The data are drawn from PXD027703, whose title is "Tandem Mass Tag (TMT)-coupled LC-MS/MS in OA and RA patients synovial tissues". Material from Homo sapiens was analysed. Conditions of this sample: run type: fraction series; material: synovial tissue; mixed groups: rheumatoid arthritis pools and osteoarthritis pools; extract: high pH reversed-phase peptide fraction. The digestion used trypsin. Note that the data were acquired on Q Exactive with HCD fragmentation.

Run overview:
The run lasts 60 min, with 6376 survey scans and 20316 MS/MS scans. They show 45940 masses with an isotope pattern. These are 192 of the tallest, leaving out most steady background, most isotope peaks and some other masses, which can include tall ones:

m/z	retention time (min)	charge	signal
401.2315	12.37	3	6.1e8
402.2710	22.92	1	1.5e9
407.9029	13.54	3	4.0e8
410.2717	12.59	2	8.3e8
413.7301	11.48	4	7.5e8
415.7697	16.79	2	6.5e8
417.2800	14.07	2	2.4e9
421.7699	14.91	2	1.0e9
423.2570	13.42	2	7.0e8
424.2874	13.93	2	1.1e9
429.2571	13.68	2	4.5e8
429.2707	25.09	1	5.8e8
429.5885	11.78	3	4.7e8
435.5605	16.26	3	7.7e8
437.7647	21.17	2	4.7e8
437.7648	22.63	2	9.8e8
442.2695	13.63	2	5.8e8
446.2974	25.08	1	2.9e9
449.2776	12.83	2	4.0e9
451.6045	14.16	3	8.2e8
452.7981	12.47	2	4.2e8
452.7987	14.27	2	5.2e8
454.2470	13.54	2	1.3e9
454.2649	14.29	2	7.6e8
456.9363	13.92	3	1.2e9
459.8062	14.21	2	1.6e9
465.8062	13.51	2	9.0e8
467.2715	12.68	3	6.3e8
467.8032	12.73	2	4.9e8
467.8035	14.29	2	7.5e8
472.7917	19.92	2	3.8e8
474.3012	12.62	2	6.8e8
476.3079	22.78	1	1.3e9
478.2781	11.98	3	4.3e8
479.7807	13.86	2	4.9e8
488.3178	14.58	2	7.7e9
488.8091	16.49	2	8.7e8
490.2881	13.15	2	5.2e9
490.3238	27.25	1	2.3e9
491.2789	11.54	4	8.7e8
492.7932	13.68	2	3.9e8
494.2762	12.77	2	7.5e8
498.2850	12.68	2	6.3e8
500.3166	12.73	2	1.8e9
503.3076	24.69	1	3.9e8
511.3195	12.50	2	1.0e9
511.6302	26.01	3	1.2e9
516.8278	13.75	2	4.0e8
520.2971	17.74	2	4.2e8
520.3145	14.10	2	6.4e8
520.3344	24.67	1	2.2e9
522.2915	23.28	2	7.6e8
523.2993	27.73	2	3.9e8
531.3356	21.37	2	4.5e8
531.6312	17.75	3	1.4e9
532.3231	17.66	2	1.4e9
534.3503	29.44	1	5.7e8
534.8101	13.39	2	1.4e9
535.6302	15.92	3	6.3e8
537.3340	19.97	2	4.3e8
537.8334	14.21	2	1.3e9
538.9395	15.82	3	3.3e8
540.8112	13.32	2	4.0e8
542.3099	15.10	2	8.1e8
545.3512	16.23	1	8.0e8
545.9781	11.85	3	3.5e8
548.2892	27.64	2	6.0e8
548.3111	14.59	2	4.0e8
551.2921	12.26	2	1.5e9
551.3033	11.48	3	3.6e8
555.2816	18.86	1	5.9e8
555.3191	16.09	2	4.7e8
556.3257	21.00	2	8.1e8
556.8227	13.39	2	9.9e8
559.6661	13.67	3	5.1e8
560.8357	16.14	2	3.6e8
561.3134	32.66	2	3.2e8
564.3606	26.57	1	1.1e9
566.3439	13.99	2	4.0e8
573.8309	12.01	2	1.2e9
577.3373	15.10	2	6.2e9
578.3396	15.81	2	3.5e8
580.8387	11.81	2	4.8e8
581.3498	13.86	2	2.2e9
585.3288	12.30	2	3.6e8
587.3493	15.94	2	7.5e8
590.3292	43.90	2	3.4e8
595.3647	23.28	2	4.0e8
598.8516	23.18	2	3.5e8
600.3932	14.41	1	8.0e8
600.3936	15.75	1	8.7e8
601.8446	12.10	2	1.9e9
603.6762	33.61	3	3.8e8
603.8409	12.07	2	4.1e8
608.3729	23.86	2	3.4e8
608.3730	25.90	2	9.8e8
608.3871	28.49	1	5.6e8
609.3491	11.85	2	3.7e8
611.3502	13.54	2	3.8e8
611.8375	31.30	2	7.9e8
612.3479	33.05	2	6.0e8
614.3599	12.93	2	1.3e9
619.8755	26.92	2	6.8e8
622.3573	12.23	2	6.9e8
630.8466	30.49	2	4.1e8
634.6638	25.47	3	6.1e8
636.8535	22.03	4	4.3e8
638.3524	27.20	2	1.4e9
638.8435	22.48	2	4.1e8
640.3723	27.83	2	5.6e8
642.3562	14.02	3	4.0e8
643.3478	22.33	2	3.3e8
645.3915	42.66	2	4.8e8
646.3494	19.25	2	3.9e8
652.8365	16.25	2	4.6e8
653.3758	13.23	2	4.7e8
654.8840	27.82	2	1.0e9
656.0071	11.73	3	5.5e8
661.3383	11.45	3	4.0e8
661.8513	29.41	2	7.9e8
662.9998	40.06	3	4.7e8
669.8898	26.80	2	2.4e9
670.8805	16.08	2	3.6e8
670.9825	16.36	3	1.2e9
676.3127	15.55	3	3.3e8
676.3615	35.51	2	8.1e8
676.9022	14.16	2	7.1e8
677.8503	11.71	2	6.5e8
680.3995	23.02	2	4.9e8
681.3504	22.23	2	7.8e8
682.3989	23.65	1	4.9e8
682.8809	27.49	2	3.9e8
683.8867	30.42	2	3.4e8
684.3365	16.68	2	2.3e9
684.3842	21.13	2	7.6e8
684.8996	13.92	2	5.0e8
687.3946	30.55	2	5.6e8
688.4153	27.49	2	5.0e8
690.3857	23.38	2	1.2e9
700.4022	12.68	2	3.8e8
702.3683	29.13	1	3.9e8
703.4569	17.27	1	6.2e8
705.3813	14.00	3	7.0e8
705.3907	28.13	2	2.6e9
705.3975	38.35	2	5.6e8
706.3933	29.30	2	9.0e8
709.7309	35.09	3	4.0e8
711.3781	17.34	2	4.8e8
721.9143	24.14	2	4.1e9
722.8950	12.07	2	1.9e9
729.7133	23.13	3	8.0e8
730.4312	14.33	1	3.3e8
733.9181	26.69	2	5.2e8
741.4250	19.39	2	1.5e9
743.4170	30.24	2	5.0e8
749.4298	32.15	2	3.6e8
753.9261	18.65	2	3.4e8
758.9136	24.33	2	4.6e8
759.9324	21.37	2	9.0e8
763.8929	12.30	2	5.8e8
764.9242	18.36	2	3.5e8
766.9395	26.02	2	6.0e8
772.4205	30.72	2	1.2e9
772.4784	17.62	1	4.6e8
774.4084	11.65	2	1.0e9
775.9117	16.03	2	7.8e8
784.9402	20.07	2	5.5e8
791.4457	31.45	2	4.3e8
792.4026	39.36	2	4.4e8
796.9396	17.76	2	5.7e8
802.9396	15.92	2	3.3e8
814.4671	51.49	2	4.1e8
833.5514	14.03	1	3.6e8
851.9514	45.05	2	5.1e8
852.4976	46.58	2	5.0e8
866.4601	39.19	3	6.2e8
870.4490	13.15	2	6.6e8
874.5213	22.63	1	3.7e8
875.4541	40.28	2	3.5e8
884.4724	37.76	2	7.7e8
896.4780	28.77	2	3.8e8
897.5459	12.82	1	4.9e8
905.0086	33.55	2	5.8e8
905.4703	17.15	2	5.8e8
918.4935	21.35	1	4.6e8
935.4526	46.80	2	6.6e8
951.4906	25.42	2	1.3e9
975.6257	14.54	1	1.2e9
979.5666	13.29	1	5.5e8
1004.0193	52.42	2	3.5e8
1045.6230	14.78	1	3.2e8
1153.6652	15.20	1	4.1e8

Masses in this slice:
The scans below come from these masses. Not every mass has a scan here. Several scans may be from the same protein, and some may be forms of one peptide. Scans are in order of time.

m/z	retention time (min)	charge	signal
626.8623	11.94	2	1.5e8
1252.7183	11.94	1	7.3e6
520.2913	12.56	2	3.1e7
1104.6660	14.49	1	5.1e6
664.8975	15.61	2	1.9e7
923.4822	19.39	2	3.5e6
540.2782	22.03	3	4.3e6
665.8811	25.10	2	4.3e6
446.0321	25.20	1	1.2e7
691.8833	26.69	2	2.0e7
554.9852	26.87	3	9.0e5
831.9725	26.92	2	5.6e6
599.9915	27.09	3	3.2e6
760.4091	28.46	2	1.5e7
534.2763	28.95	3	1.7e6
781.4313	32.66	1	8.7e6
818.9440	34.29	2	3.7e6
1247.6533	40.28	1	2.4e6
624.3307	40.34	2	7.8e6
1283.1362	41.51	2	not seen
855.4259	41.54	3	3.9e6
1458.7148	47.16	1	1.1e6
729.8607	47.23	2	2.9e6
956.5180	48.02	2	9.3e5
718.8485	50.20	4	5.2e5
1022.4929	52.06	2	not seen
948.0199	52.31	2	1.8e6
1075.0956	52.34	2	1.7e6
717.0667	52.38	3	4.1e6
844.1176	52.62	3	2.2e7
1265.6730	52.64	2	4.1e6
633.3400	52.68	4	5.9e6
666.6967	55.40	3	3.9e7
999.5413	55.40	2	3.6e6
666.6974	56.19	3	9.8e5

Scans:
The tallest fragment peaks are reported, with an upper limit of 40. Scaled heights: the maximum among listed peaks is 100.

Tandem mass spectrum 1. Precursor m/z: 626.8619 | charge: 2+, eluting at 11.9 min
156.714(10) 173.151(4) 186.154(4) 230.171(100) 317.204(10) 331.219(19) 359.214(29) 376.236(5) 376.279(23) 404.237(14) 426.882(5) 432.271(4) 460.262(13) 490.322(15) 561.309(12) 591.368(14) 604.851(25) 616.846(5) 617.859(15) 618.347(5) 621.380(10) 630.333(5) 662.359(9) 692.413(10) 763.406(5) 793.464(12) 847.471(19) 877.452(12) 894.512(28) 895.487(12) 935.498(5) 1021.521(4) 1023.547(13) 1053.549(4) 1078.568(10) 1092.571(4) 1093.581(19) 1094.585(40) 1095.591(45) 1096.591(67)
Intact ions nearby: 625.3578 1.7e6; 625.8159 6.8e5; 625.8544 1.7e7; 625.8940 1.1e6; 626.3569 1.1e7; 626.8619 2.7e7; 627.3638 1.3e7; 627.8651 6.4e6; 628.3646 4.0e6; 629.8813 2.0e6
Best candidate: [TMT6plex]-ETTTTNK[TMT6plex]
Confidence: almost certain, 99%
Annotated peaks:
230.171 whole tag
331.219 a1
359.214 b1
376.279 y1
432.271 a2
460.262 b2
490.322 y2
561.309 b3
591.368 y3
617.859 p-H2O++
618.347 p-NH3++
662.359 b4
692.413 y4
763.406 b5
793.464 y5
877.452 b6
894.512 y6

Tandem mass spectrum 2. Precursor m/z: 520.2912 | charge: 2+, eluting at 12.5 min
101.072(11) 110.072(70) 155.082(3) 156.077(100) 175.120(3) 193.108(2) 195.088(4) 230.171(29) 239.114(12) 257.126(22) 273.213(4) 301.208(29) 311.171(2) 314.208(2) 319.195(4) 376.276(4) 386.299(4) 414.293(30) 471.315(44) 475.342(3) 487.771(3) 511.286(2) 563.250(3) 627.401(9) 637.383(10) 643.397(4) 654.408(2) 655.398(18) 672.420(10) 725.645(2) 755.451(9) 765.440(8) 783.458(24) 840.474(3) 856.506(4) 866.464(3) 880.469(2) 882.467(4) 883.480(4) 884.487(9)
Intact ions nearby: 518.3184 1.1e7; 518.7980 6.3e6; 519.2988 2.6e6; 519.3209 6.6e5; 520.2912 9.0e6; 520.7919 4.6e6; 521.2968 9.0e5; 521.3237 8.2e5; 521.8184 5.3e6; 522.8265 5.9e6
Best candidate: [TMT6plex]-AIGPSQTH
Confidence: almost certain, 99%
Annotated peaks:
101.072 imm. Q
110.072 imm. H
155.082 internal GP
156.077 y1
230.171 whole tag
239.114 y2-H2O
257.126 y2
273.213 a1
301.208 b1
386.299 a2
414.293 b2
471.315 b3
511.286 p-H2O++
627.401 a5
637.383 b5-H2O
655.398 b5
765.440 b6-H2O
783.458 b6

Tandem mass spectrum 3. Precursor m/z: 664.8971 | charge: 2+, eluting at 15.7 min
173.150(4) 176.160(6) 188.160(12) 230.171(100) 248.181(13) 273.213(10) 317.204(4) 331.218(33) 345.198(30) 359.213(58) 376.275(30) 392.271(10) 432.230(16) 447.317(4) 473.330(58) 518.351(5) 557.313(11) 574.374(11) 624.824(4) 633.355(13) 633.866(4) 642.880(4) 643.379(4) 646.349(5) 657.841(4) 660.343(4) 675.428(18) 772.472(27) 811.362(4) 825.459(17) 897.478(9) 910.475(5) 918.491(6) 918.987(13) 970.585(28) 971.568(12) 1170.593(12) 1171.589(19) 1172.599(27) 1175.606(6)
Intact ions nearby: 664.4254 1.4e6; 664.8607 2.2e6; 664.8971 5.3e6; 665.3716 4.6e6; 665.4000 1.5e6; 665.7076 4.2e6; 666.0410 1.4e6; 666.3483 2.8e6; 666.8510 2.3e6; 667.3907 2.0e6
Best candidate: [TMT6plex]-EPTPTTPK[TMT6plex]
Confidence: almost certain, 99%
Annotated peaks:
230.171 whole tag
331.218 a1
359.213 b1
376.275 y1
473.330 y2
557.313 b3
574.374 y3
675.428 y4
772.472 y5
970.585 y7

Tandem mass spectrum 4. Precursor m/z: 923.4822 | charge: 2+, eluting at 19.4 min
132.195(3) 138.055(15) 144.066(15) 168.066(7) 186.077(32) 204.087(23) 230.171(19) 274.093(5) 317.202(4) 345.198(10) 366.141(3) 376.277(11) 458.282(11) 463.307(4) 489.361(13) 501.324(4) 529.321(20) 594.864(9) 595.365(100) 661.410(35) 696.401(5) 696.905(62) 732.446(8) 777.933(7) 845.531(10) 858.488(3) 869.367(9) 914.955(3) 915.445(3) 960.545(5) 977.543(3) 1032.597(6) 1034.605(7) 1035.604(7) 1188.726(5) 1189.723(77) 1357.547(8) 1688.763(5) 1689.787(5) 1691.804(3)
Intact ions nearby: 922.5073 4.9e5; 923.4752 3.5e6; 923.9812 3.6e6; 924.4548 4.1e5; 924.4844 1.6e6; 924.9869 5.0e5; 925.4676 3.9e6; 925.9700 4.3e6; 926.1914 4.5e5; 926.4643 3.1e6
Best candidate: [TMT6plex]-DLAPTSK[TMT6plex] plus O-linked sugar of composition HexNAc1Hex1NeuAc1 (+656.228 Da), site not determined
Confidence: highly likely, 90%
Annotated peaks:
138.055 oxonium HexNAc fragment
144.066 oxonium HexNAc fragment
168.066 oxonium HexNAc-2H2O
186.077 oxonium HexNAc-H2O
204.087 oxonium HexNAc
230.171 whole tag
274.093 oxonium NeuAc-H2O
317.202 a1
345.198 b1
366.141 oxonium HexHexNAc
376.277 y1
458.282 b2
463.307 y2
501.324 a3
529.321 b3
595.365 Y0++
661.410 y4
696.905 Y1++
732.446 y5
845.531 y6
1189.723 Y0

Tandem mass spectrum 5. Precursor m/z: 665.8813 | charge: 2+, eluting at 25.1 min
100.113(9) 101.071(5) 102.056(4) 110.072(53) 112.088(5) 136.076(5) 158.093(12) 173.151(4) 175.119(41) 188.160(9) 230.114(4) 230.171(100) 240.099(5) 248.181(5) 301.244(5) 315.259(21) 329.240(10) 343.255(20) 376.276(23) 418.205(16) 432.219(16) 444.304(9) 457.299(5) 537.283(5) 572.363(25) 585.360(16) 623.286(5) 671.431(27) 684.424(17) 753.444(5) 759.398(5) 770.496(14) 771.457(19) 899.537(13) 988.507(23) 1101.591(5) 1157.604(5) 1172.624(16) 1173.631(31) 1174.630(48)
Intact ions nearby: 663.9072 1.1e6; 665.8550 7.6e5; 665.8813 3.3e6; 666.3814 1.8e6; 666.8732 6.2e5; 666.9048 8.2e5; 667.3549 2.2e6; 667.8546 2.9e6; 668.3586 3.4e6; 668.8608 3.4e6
Best candidate: [TMT6plex]-LTQVVEQER
Confidence: almost certain, 99%
Annotated peaks:
101.071 imm. Q
102.056 imm. E
112.088 imm. R-NH3
158.093 y1-NH3
175.119 y1
230.171 whole tag
315.259 a1
343.255 b1
432.219 y3
444.304 b2
572.363 b3
671.431 b4
759.398 y6
770.496 b5
899.537 b6
988.507 y8

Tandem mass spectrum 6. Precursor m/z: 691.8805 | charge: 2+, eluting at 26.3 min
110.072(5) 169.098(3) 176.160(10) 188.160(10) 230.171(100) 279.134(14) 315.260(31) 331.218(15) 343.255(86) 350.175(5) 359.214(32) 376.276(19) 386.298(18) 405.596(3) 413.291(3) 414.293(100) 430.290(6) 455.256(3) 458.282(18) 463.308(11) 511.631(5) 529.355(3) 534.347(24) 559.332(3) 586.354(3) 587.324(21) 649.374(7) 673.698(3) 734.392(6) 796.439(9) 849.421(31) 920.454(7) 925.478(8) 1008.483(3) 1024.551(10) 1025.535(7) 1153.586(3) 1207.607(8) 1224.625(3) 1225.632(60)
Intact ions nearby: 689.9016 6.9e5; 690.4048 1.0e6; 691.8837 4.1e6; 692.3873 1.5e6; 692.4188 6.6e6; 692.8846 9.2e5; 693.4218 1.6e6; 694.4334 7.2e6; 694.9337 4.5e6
Best candidate: [TMT6plex]-EVEFDASK[TMT6plex]
Confidence: highly likely, 90%
Annotated peaks:
230.171 whole tag
331.218 a1
359.214 b1
376.276 y1
430.290 a2
458.282 b2
463.308 y2
534.347 y3
559.332 a3
587.324 b3
649.374 y4
734.392 b4
796.439 y5
849.421 b5
920.454 b6
925.478 y6
1024.551 y7

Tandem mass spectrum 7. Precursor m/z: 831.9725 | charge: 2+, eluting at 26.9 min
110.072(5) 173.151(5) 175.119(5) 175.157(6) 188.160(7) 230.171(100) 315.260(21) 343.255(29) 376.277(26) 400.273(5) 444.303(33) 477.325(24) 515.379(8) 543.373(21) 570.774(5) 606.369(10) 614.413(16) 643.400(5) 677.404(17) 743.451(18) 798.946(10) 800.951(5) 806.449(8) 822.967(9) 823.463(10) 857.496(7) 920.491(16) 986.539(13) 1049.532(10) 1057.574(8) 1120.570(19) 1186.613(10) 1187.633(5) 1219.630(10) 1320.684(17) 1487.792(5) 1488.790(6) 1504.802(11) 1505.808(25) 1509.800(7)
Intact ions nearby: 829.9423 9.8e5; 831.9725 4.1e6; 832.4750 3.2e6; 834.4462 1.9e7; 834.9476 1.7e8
Best candidate: [TMT6plex]-LTVAENEAETK[TMT6plex]
Confidence: almost certain, 99%
Annotated peaks:
230.171 whole tag
315.260 a1
343.255 b1
376.277 y1
444.303 b2
477.325 y2
515.379 a3
543.373 b3
606.369 y3
614.413 b4
677.404 y4
743.451 b5
806.449 y5
822.967 p-H2O++
823.463 p-NH3++
857.496 b6
920.491 y6
986.539 b7
1049.532 y7
1057.574 b8
1120.570 y8
1186.613 b9
1219.630 y9
1320.684 y10

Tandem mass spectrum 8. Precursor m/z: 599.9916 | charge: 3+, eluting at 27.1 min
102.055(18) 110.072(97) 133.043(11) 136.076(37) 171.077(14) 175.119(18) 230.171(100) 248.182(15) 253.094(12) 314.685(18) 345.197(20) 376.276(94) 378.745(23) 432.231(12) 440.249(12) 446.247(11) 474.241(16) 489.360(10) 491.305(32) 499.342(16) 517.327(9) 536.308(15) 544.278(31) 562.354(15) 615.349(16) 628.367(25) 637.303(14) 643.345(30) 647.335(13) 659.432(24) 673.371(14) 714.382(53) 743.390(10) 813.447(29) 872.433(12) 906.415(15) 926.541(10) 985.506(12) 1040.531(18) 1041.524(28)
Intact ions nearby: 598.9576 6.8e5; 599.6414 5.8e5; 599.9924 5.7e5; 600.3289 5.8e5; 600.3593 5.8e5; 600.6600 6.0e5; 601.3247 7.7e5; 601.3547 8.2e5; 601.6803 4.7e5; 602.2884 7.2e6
Best candidate: [TMT6plex]-GPC[Carbamidomethyl]VAVLEDHDK[TMT6plex]
Confidence: almost certain, 99%
Annotated peaks:
102.055 imm. E
110.072 imm. H
133.043 imm. C(cam)
230.171 whole tag
253.094 internal DH
314.685 y3++
376.276 y1
491.305 y2
544.278 b3
615.349 a4
628.367 y3
643.345 b4
714.382 b5
743.390 y4
813.447 b6
872.433 y5
926.541 b7
985.506 y6

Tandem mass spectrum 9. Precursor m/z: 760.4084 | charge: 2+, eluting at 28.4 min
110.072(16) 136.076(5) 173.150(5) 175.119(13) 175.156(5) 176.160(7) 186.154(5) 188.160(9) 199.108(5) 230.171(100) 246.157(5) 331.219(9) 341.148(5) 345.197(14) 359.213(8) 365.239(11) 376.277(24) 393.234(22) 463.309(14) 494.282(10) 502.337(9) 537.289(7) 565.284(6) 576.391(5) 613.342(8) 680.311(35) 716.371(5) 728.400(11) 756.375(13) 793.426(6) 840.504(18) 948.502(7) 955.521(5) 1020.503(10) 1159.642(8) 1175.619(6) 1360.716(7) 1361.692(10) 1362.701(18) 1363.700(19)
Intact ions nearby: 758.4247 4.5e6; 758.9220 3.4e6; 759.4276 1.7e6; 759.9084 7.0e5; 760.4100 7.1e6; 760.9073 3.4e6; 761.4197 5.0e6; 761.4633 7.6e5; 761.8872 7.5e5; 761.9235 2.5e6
Best candidate: [TMT6plex]-DGYN[Deamidated]YTLSK[TMT6plex]
Confidence: almost certain, 99%
Annotated peaks:
136.076 imm. Y
230.171 whole tag
345.197 b1
376.277 y1
463.309 y2
537.289 a3
565.284 b3
576.391 y3
680.311 b4
840.504 y5
1175.619 y8

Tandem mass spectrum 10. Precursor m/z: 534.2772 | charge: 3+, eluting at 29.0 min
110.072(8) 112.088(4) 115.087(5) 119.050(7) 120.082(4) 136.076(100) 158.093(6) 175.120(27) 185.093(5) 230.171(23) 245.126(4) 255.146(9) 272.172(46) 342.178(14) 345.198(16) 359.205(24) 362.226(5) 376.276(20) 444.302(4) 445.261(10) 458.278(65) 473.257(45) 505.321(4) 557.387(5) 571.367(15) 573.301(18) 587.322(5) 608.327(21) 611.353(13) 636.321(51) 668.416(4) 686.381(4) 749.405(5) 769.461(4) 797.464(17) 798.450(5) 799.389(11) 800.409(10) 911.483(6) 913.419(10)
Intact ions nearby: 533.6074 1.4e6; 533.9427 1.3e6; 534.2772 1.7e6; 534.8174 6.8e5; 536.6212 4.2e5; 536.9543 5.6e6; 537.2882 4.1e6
Best candidate: [TMT6plex]-DQYYNIDVPSR isolated at M+2
Confidence: almost certain, 99%
Annotated peaks:
112.088 imm. R-NH3
136.076 imm. Y
158.093 y1-NH3
175.120 y1
185.093 internal PS
230.171 whole tag
245.126 y2-NH3
342.178 y3-NH3
345.198 b1
359.205 y3
445.261 a2
458.278 y4
473.257 b2
573.301 y5
608.327 a3
636.321 b3
686.381 y6
799.389 b4
913.419 b5

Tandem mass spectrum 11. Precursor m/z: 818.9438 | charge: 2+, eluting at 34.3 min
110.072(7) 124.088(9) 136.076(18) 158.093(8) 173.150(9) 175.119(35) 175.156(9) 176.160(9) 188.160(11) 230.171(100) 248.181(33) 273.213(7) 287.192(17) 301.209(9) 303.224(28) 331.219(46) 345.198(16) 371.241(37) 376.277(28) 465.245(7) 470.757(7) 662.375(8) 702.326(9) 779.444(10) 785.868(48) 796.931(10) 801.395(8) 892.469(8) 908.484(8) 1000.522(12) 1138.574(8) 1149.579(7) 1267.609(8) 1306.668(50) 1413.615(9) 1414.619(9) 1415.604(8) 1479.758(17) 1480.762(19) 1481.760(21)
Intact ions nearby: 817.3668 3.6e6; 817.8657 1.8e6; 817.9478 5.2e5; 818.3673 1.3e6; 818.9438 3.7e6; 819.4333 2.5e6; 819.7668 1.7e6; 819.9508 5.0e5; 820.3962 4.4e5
Best candidate: [TMT6plex]-TPATEEAAYLVSR
Confidence: almost certain, 99%
Annotated peaks:
136.076 imm. Y
158.093 y1-NH3
175.119 y1
230.171 whole tag
303.224 a1
331.219 b1
779.444 y7
908.484 y8
1000.522 b8
1138.574 y10
1306.668 y12

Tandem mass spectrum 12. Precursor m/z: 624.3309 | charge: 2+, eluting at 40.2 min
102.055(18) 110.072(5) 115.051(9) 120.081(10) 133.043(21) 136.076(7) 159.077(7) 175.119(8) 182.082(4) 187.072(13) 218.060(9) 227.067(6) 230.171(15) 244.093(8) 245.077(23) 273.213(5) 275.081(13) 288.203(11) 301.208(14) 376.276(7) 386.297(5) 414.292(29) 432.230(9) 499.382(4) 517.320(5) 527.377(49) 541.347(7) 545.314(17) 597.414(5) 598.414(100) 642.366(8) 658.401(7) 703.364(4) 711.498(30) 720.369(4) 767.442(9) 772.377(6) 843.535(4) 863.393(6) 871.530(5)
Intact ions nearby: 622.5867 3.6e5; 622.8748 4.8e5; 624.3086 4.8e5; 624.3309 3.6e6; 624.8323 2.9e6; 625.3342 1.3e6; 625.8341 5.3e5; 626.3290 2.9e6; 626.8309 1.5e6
Best candidate: [TMT6plex]-ALLALC[Carbamidomethyl]GGED
Confidence: almost certain, 99%
Annotated peaks:
102.055 imm. E
115.051 internal GG
133.043 imm. C(cam)
159.077 internal GE-CO
187.072 internal GE
218.060 internal C[Carbamidomethyl]G
230.171 whole tag
244.093 internal GGE
245.077 y2-H2O
273.213 a1
275.081 internal C[Carbamidomethyl]GG
301.208 b1
386.297 a2
414.292 b2
499.382 a3
527.377 b3
598.414 b4
711.498 b5
843.535 a6
871.530 b6

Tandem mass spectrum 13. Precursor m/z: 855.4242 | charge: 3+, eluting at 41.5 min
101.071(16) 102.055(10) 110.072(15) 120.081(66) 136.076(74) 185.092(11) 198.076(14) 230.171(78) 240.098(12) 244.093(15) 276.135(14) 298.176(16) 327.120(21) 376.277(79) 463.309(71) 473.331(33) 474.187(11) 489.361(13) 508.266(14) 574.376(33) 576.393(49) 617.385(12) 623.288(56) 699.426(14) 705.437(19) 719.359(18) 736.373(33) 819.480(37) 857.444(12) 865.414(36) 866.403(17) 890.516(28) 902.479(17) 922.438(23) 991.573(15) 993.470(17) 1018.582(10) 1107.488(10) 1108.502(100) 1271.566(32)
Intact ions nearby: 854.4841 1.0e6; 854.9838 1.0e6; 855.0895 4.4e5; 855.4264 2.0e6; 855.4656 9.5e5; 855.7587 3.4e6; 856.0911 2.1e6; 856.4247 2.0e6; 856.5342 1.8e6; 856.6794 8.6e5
Best candidate: [TMT6plex]-YDDIEGAN[Deamidated]YFQQANELSK[TMT6plex]
Confidence: almost certain, 99%
Annotated peaks:
101.071 imm. Q
102.055 imm. E
120.081 imm. F
136.076 imm. Y
230.171 whole tag
244.093 internal NE
276.135 internal FQ
376.277 y1
463.309 y2
508.266 b2
576.393 y3
623.288 b3
705.437 y4
736.373 b4
819.480 y5
865.414 b5
890.516 y6
922.438 b6
993.470 b7
1018.582 y7
1108.502 b8
1271.566 b9

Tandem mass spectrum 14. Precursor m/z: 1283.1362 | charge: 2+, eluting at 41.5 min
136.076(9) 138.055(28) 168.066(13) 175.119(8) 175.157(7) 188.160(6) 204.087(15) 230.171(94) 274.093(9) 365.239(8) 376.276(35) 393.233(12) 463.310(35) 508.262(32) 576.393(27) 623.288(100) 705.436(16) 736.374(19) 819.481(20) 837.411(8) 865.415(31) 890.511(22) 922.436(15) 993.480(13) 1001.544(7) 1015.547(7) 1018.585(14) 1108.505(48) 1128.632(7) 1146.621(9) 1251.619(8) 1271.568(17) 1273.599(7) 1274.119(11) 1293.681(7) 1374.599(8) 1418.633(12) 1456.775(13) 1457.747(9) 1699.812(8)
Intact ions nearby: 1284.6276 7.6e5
Best candidate: [TMT6plex]-YDDIEGAN[Deamidated]YFQQANELSK[TMT6plex] isolated at M+1
Confidence: highly likely, 90%
Annotated peaks:
136.076 imm. Y
230.171 whole tag
365.239 a1
376.276 y1
393.233 b1
463.310 y2
508.262 b2
576.393 y3
623.288 b3
705.436 y4
736.374 b4
819.481 y5
865.415 b5
890.511 y6
922.436 b6
993.480 b7
1001.544 y7-NH3
1018.585 y7
1108.505 b8
1128.632 y8-H2O
1146.621 y8
1271.568 b9
1274.119 p-NH3++
1418.633 b10
1456.775 y10

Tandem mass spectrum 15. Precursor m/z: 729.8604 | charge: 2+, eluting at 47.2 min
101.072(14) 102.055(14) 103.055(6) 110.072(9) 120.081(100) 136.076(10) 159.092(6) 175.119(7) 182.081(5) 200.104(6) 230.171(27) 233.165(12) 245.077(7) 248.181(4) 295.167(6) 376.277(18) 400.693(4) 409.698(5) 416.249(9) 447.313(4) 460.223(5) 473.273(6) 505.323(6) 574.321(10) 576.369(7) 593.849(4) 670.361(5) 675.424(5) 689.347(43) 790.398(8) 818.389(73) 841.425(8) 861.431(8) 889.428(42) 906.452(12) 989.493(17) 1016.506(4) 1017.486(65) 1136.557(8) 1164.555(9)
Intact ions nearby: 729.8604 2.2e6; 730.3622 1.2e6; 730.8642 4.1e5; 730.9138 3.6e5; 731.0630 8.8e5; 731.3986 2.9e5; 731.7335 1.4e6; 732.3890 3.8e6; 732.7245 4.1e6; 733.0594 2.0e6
Best candidate: [TMT6plex]-WGTDEAQFIY
Confidence: almost certain, 99%
Annotated peaks:
101.072 imm. Q
102.055 imm. E
120.081 imm. F
136.076 imm. Y
159.092 imm. W
182.081 y1
200.104 internal AQ
230.171 whole tag
245.077 internal DE
295.167 y2
416.249 b1
473.273 b2
574.321 b3
689.347 b4
790.398 a5
818.389 b5
861.431 a6
889.428 b6
989.493 a7
1017.486 b7
1136.557 a8
1164.555 b8

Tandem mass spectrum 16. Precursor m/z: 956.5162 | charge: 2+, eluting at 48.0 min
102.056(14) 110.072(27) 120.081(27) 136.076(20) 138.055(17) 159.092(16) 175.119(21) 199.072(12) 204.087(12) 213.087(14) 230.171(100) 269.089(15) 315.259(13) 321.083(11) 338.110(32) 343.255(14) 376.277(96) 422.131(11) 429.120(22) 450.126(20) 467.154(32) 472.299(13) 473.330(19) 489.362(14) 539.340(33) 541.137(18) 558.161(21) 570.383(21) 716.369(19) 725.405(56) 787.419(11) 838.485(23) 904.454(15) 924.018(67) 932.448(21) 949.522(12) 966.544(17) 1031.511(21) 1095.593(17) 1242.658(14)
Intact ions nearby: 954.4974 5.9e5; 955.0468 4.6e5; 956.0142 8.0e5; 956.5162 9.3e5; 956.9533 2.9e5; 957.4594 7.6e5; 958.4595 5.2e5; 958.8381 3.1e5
Best candidate: [TMT6plex]-IEEDSEVLM[Oxidation]MIK[TMT6plex] isolated at M+1
Confidence: about even, 60%
Alternative assignments: [TMT6plex]-IEEDSEVLMM[Oxidation]IK[TMT6plex] isolated at M+1 (about even, 40%)
Annotated peaks for the leading candidate:
102.056 imm. E
230.171 whole tag
315.259 a1
343.255 b1
376.277 y1
472.299 b2
489.362 y2
716.369 b4
904.454 a6
924.018 p-CH4SO++
932.448 b6
1031.511 b7

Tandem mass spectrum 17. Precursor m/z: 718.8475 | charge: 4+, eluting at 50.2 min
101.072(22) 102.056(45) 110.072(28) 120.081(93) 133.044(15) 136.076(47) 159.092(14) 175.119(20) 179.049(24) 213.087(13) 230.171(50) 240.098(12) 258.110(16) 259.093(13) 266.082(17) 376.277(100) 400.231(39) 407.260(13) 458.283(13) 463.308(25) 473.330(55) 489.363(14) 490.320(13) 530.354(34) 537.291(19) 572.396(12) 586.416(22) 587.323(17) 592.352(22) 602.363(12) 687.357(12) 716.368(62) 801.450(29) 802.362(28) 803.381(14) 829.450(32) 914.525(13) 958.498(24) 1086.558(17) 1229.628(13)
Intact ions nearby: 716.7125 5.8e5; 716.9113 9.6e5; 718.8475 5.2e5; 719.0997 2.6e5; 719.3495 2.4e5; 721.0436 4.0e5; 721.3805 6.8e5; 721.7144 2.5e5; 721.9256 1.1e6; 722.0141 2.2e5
Best candidate: [TMT6plex]-EVEELEQLTQQLM[Oxidation]QDM[Oxidation]EHPQR
Confidence: highly likely, 90%
Annotated peaks:
101.072 imm. Q
102.056 imm. E
110.072 imm. H
175.119 y1
230.171 whole tag
400.231 y3
458.283 b2
537.291 y4
587.323 b3
716.368 b4
829.450 b5
958.498 b6
1086.558 b7

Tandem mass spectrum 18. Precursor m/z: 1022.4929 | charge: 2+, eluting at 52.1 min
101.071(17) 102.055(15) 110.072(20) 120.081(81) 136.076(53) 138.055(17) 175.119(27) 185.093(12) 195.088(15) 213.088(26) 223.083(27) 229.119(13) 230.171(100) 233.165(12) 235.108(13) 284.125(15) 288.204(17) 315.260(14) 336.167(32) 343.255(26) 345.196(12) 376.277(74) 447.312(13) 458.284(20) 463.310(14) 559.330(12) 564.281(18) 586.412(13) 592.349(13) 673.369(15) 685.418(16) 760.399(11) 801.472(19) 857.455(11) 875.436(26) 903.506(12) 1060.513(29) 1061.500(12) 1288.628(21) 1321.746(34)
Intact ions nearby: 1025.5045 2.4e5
Best candidate: [TMT6plex]-LDTNSDGQLDFSEFLN
Confidence: almost certain, 99%
Annotated peaks:
101.071 imm. Q
102.055 imm. E
120.081 imm. F
229.119 y2-NH3
230.171 whole tag
315.260 a1
343.255 b1
458.284 b2
559.330 b3
673.369 b4
760.399 b5
875.436 b6
1060.513 b8
1288.628 b10

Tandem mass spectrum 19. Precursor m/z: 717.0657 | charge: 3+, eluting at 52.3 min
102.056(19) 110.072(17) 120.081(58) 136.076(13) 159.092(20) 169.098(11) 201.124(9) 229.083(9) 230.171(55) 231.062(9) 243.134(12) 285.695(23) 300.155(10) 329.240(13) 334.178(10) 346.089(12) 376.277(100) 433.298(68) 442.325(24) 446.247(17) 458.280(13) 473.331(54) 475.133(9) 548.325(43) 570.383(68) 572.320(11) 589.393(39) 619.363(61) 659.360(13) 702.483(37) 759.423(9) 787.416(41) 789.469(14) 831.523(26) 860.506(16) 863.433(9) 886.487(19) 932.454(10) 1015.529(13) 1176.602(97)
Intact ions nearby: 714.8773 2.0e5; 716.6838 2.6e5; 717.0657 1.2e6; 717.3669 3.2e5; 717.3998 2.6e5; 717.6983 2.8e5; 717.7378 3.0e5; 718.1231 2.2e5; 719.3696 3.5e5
Best candidate: [TMT6plex]-VIFLEDDDIAAVADGK[TMT6plex]
Confidence: almost certain, 99%
Annotated peaks:
102.056 imm. E
120.081 imm. F
230.171 whole tag
231.062 internal DD
243.134 internal LE
300.155 internal DIA
329.240 b1
346.089 internal DDD
376.277 y1
433.298 y2
442.325 b2
475.133 internal EDDD
548.325 y3
589.393 b3
619.363 y4
702.483 b4
789.469 y6
831.523 b5
860.506 y7
1176.602 b8

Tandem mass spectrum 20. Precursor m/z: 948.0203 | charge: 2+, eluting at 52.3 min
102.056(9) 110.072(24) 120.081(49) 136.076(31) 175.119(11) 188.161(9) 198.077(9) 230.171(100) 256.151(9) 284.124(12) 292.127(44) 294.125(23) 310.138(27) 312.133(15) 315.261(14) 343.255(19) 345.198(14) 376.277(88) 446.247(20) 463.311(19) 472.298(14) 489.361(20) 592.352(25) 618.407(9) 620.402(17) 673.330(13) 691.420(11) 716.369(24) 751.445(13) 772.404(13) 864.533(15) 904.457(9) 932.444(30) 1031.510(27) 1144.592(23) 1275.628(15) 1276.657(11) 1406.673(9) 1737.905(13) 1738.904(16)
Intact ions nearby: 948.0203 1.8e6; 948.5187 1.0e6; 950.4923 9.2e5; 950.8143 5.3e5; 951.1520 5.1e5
Best candidate: [TMT6plex]-IEEDSEVLMMIK[TMT6plex]
Confidence: almost certain, 99%
Annotated peaks:
102.056 imm. E
230.171 whole tag
315.261 a1
343.255 b1
376.277 y1
472.298 b2
489.361 y2
620.402 y3
716.369 b4
751.445 y4
864.533 y5
932.444 b6
1031.510 b7
1144.592 b8
1275.628 b9
1406.673 b10

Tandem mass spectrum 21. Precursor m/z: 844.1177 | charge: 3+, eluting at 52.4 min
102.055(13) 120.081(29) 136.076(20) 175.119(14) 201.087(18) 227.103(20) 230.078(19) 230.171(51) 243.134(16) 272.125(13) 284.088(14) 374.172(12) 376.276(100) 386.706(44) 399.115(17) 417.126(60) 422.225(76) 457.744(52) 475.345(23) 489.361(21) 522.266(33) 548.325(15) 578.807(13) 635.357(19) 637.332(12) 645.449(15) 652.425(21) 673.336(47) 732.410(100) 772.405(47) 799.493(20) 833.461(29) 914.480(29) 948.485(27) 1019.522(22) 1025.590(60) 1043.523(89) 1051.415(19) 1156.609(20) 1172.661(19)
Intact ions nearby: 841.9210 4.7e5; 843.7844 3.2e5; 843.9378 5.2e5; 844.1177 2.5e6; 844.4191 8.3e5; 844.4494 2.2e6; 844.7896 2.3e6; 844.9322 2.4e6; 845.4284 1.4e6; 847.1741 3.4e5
Best candidate: [TMT6plex]-EDAQVAAEILEIADTPSGDK[TMT6plex]
Confidence: almost certain, 99%
Annotated peaks:
102.055 imm. E
201.087 internal AE
230.171 whole tag
243.134 internal EI
272.125 internal AAE
376.276 y1
548.325 y3
635.357 y4
673.336 b4
732.410 y5
772.405 b5
833.461 y6
914.480 b7
948.485 y7
1019.522 y8
1043.523 b8
1156.609 b9

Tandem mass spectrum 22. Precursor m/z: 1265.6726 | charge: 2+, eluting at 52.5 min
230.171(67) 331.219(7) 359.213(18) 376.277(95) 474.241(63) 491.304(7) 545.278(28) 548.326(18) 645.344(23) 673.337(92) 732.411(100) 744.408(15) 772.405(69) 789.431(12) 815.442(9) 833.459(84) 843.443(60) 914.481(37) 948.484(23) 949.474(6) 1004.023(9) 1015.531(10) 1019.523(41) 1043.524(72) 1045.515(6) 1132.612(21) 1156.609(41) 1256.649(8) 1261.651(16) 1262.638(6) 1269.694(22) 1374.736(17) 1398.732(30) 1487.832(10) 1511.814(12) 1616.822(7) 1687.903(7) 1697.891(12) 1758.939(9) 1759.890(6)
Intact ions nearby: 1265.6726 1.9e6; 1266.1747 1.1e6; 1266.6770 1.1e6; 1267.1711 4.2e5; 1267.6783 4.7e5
Same neutral mass as scan 21, at another charge and at about the same time. Recurring here: that scan's b8, b9, y1, y3, y5, y6, y7 and y8.
Best candidate: [TMT6plex]-EDAQVAAEILEIADTPSGDK[TMT6plex]
Confidence: almost certain, 99%
Annotated peaks:
230.171 whole tag
331.219 a1
359.213 b1
376.277 y1
474.241 b2
491.304 y2
545.278 b3
548.326 y3
645.344 a4
673.337 b4
732.411 y5
744.408 y12++
772.405 b5
815.442 y6-H2O
833.459 y6
843.443 b6
914.481 b7
948.484 y7
1015.531 a8
1019.523 y8
1043.524 b8
1132.612 y9
1156.609 b9
1261.651 y10
1269.694 b10
1374.736 y11
1398.732 b11
1487.832 y12
1511.814 b12
1687.903 y14
1697.891 b14
1758.939 y15

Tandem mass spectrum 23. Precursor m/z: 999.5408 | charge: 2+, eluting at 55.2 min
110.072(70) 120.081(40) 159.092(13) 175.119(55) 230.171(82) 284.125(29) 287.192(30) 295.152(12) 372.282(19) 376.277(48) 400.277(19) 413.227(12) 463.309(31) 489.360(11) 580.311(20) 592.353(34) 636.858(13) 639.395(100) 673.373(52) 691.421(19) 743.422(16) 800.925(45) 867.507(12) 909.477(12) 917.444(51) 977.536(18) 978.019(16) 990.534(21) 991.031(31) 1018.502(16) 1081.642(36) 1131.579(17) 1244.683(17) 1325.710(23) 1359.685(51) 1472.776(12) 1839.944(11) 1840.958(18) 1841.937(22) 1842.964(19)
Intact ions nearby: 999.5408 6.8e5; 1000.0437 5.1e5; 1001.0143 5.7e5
Best candidate: [TMT6plex]-GLGTDEDTIIDIITHR
Confidence: almost certain, 99%
Annotated peaks:
110.072 imm. H
175.119 y1
230.171 whole tag
287.192 b1
295.152 y2-NH3
372.282 a2
400.277 b2
413.227 y3
639.395 y5
673.373 b5
867.507 y7
917.444 b7
990.534 p-H2O++
991.031 p-NH3++
1018.502 b8
1081.642 y9
1131.579 b9
1325.710 y11
1359.685 b11
1472.776 b12

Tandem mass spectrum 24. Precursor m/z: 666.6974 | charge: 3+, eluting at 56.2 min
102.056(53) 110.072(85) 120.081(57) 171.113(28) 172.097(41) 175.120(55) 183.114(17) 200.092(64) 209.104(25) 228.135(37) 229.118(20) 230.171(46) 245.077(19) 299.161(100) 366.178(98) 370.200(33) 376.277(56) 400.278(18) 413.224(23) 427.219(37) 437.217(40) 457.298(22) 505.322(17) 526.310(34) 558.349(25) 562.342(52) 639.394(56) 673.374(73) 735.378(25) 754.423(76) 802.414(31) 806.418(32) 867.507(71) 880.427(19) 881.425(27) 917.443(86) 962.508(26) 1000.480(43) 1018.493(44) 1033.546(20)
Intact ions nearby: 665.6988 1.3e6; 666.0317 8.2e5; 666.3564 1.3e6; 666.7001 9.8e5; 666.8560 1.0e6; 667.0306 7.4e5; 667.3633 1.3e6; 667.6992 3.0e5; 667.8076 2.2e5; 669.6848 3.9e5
Same neutral mass as scan 23, in a different charge state. The peaks in common include scan 23's b2, b5, b7, b8, y1, y3, y5 and y7.
Best candidate: [TMT6plex]-GLGTDEDTIIDIITHR
Confidence: almost certain, 99%
Annotated peaks:
102.056 imm. E
110.072 imm. H
171.113 internal LG
175.120 y1
229.118 internal ID
230.171 whole tag
245.077 internal DE
400.278 b2
413.224 y3
457.298 b3
526.310 y4
558.349 b4
639.394 y5
673.374 b5
754.423 y6
802.414 b6
867.507 y7
917.443 b7
1000.480 b8-H2O
1018.493 b8

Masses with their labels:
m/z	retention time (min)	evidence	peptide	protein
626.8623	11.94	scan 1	[TMT6plex]-ETTTTNK[TMT6plex]	PRG4
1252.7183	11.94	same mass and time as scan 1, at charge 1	[TMT6plex]-ETTTTNK[TMT6plex]	PRG4
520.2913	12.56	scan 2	[TMT6plex]-AIGPSQTH	PRG4
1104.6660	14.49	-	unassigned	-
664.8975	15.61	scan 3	[TMT6plex]-EPTPTTPK[TMT6plex]	PRG4
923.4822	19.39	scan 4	[TMT6plex]-DLAPTSK[TMT6plex] plus O-linked sugar of composition HexNAc1Hex1NeuAc1 (+656.228 Da), site not determined	PRG4
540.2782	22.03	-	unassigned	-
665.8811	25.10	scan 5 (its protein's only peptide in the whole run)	[TMT6plex]-LTQVVEQER	SSC5D (rests on one peptide)
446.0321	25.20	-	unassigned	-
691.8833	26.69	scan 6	[TMT6plex]-EVEFDASK[TMT6plex]	MYL3
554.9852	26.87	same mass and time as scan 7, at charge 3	[TMT6plex]-LTVAENEAETK[TMT6plex]	EPRS1
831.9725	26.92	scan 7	[TMT6plex]-LTVAENEAETK[TMT6plex]	EPRS1
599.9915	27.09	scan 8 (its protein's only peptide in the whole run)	[TMT6plex]-GPC[Carbamidomethyl]VAVLEDHDK[TMT6plex]	MEAK7 (rests on one peptide)
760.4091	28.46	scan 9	[TMT6plex]-DGYN[Deamidated]YTLSK[TMT6plex]	S100A11
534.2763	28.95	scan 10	[TMT6plex]-DQYYNIDVPSR isolated at M+2	PRG4
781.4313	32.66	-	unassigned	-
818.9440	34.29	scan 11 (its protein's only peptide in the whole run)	[TMT6plex]-TPATEEAAYLVSR	PHYKPL (rests on one peptide)
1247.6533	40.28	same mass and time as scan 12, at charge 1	[TMT6plex]-ALLALC[Carbamidomethyl]GGED	ANXA6
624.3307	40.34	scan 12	[TMT6plex]-ALLALC[Carbamidomethyl]GGED	ANXA6
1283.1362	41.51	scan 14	[TMT6plex]-YDDIEGAN[Deamidated]YFQQANELSK[TMT6plex] isolated at M+1	NDUFS1
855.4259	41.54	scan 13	[TMT6plex]-YDDIEGAN[Deamidated]YFQQANELSK[TMT6plex]	NDUFS1
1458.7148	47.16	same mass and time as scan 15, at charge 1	[TMT6plex]-WGTDEAQFIY	ANXA6
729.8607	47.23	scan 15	[TMT6plex]-WGTDEAQFIY	ANXA6
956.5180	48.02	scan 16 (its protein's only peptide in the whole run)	[TMT6plex]-IEEDSEVLM[Oxidation]MIK[TMT6plex] isolated at M+1 (site uncertain)	CUTA (rests on one peptide)
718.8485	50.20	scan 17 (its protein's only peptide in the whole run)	[TMT6plex]-EVEELEQLTQQLM[Oxidation]QDM[Oxidation]EHPQR	ZYX (rests on one peptide)
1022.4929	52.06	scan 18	[TMT6plex]-LDTNSDGQLDFSEFLN	S100A11
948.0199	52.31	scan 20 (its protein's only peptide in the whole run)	[TMT6plex]-IEEDSEVLMMIK[TMT6plex]	CUTA (rests on one peptide)
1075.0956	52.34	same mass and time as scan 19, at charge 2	[TMT6plex]-VIFLEDDDIAAVADGK[TMT6plex]	GFPT2
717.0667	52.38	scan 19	[TMT6plex]-VIFLEDDDIAAVADGK[TMT6plex]	GFPT2
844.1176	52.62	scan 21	[TMT6plex]-EDAQVAAEILEIADTPSGDK[TMT6plex]	ANXA6
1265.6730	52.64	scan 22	[TMT6plex]-EDAQVAAEILEIADTPSGDK[TMT6plex]	ANXA6
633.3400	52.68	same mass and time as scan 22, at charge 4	[TMT6plex]-EDAQVAAEILEIADTPSGDK[TMT6plex]	ANXA6
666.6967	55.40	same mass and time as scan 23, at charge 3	[TMT6plex]-GLGTDEDTIIDIITHR	ANXA6
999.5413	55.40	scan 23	[TMT6plex]-GLGTDEDTIIDIITHR	ANXA6
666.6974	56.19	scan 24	[TMT6plex]-GLGTDEDTIIDIITHR	ANXA6

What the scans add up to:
- Scans 1, 2, 3, 4 and 10: 5 peptides of Proteoglycan 4 (PRG4, Q92954). These scans cover residues 288-294, 320-326, 349-356, 1307-1314 and 1373-1383 of its 1404 residues.
- Scans 9 and 18: 2 peptides of Protein S100-A11 (S100A11, P31949). These scans cover residues 28-36 and 67-82 of its 105 residues.
- Scans 12, 15, 21, 22, 23 and 24: 4 peptides of Annexin A6 (ANXA6, P08133). These scans cover residues 192-201, 378-393, 521-540 and 664-673 of its 673 residues.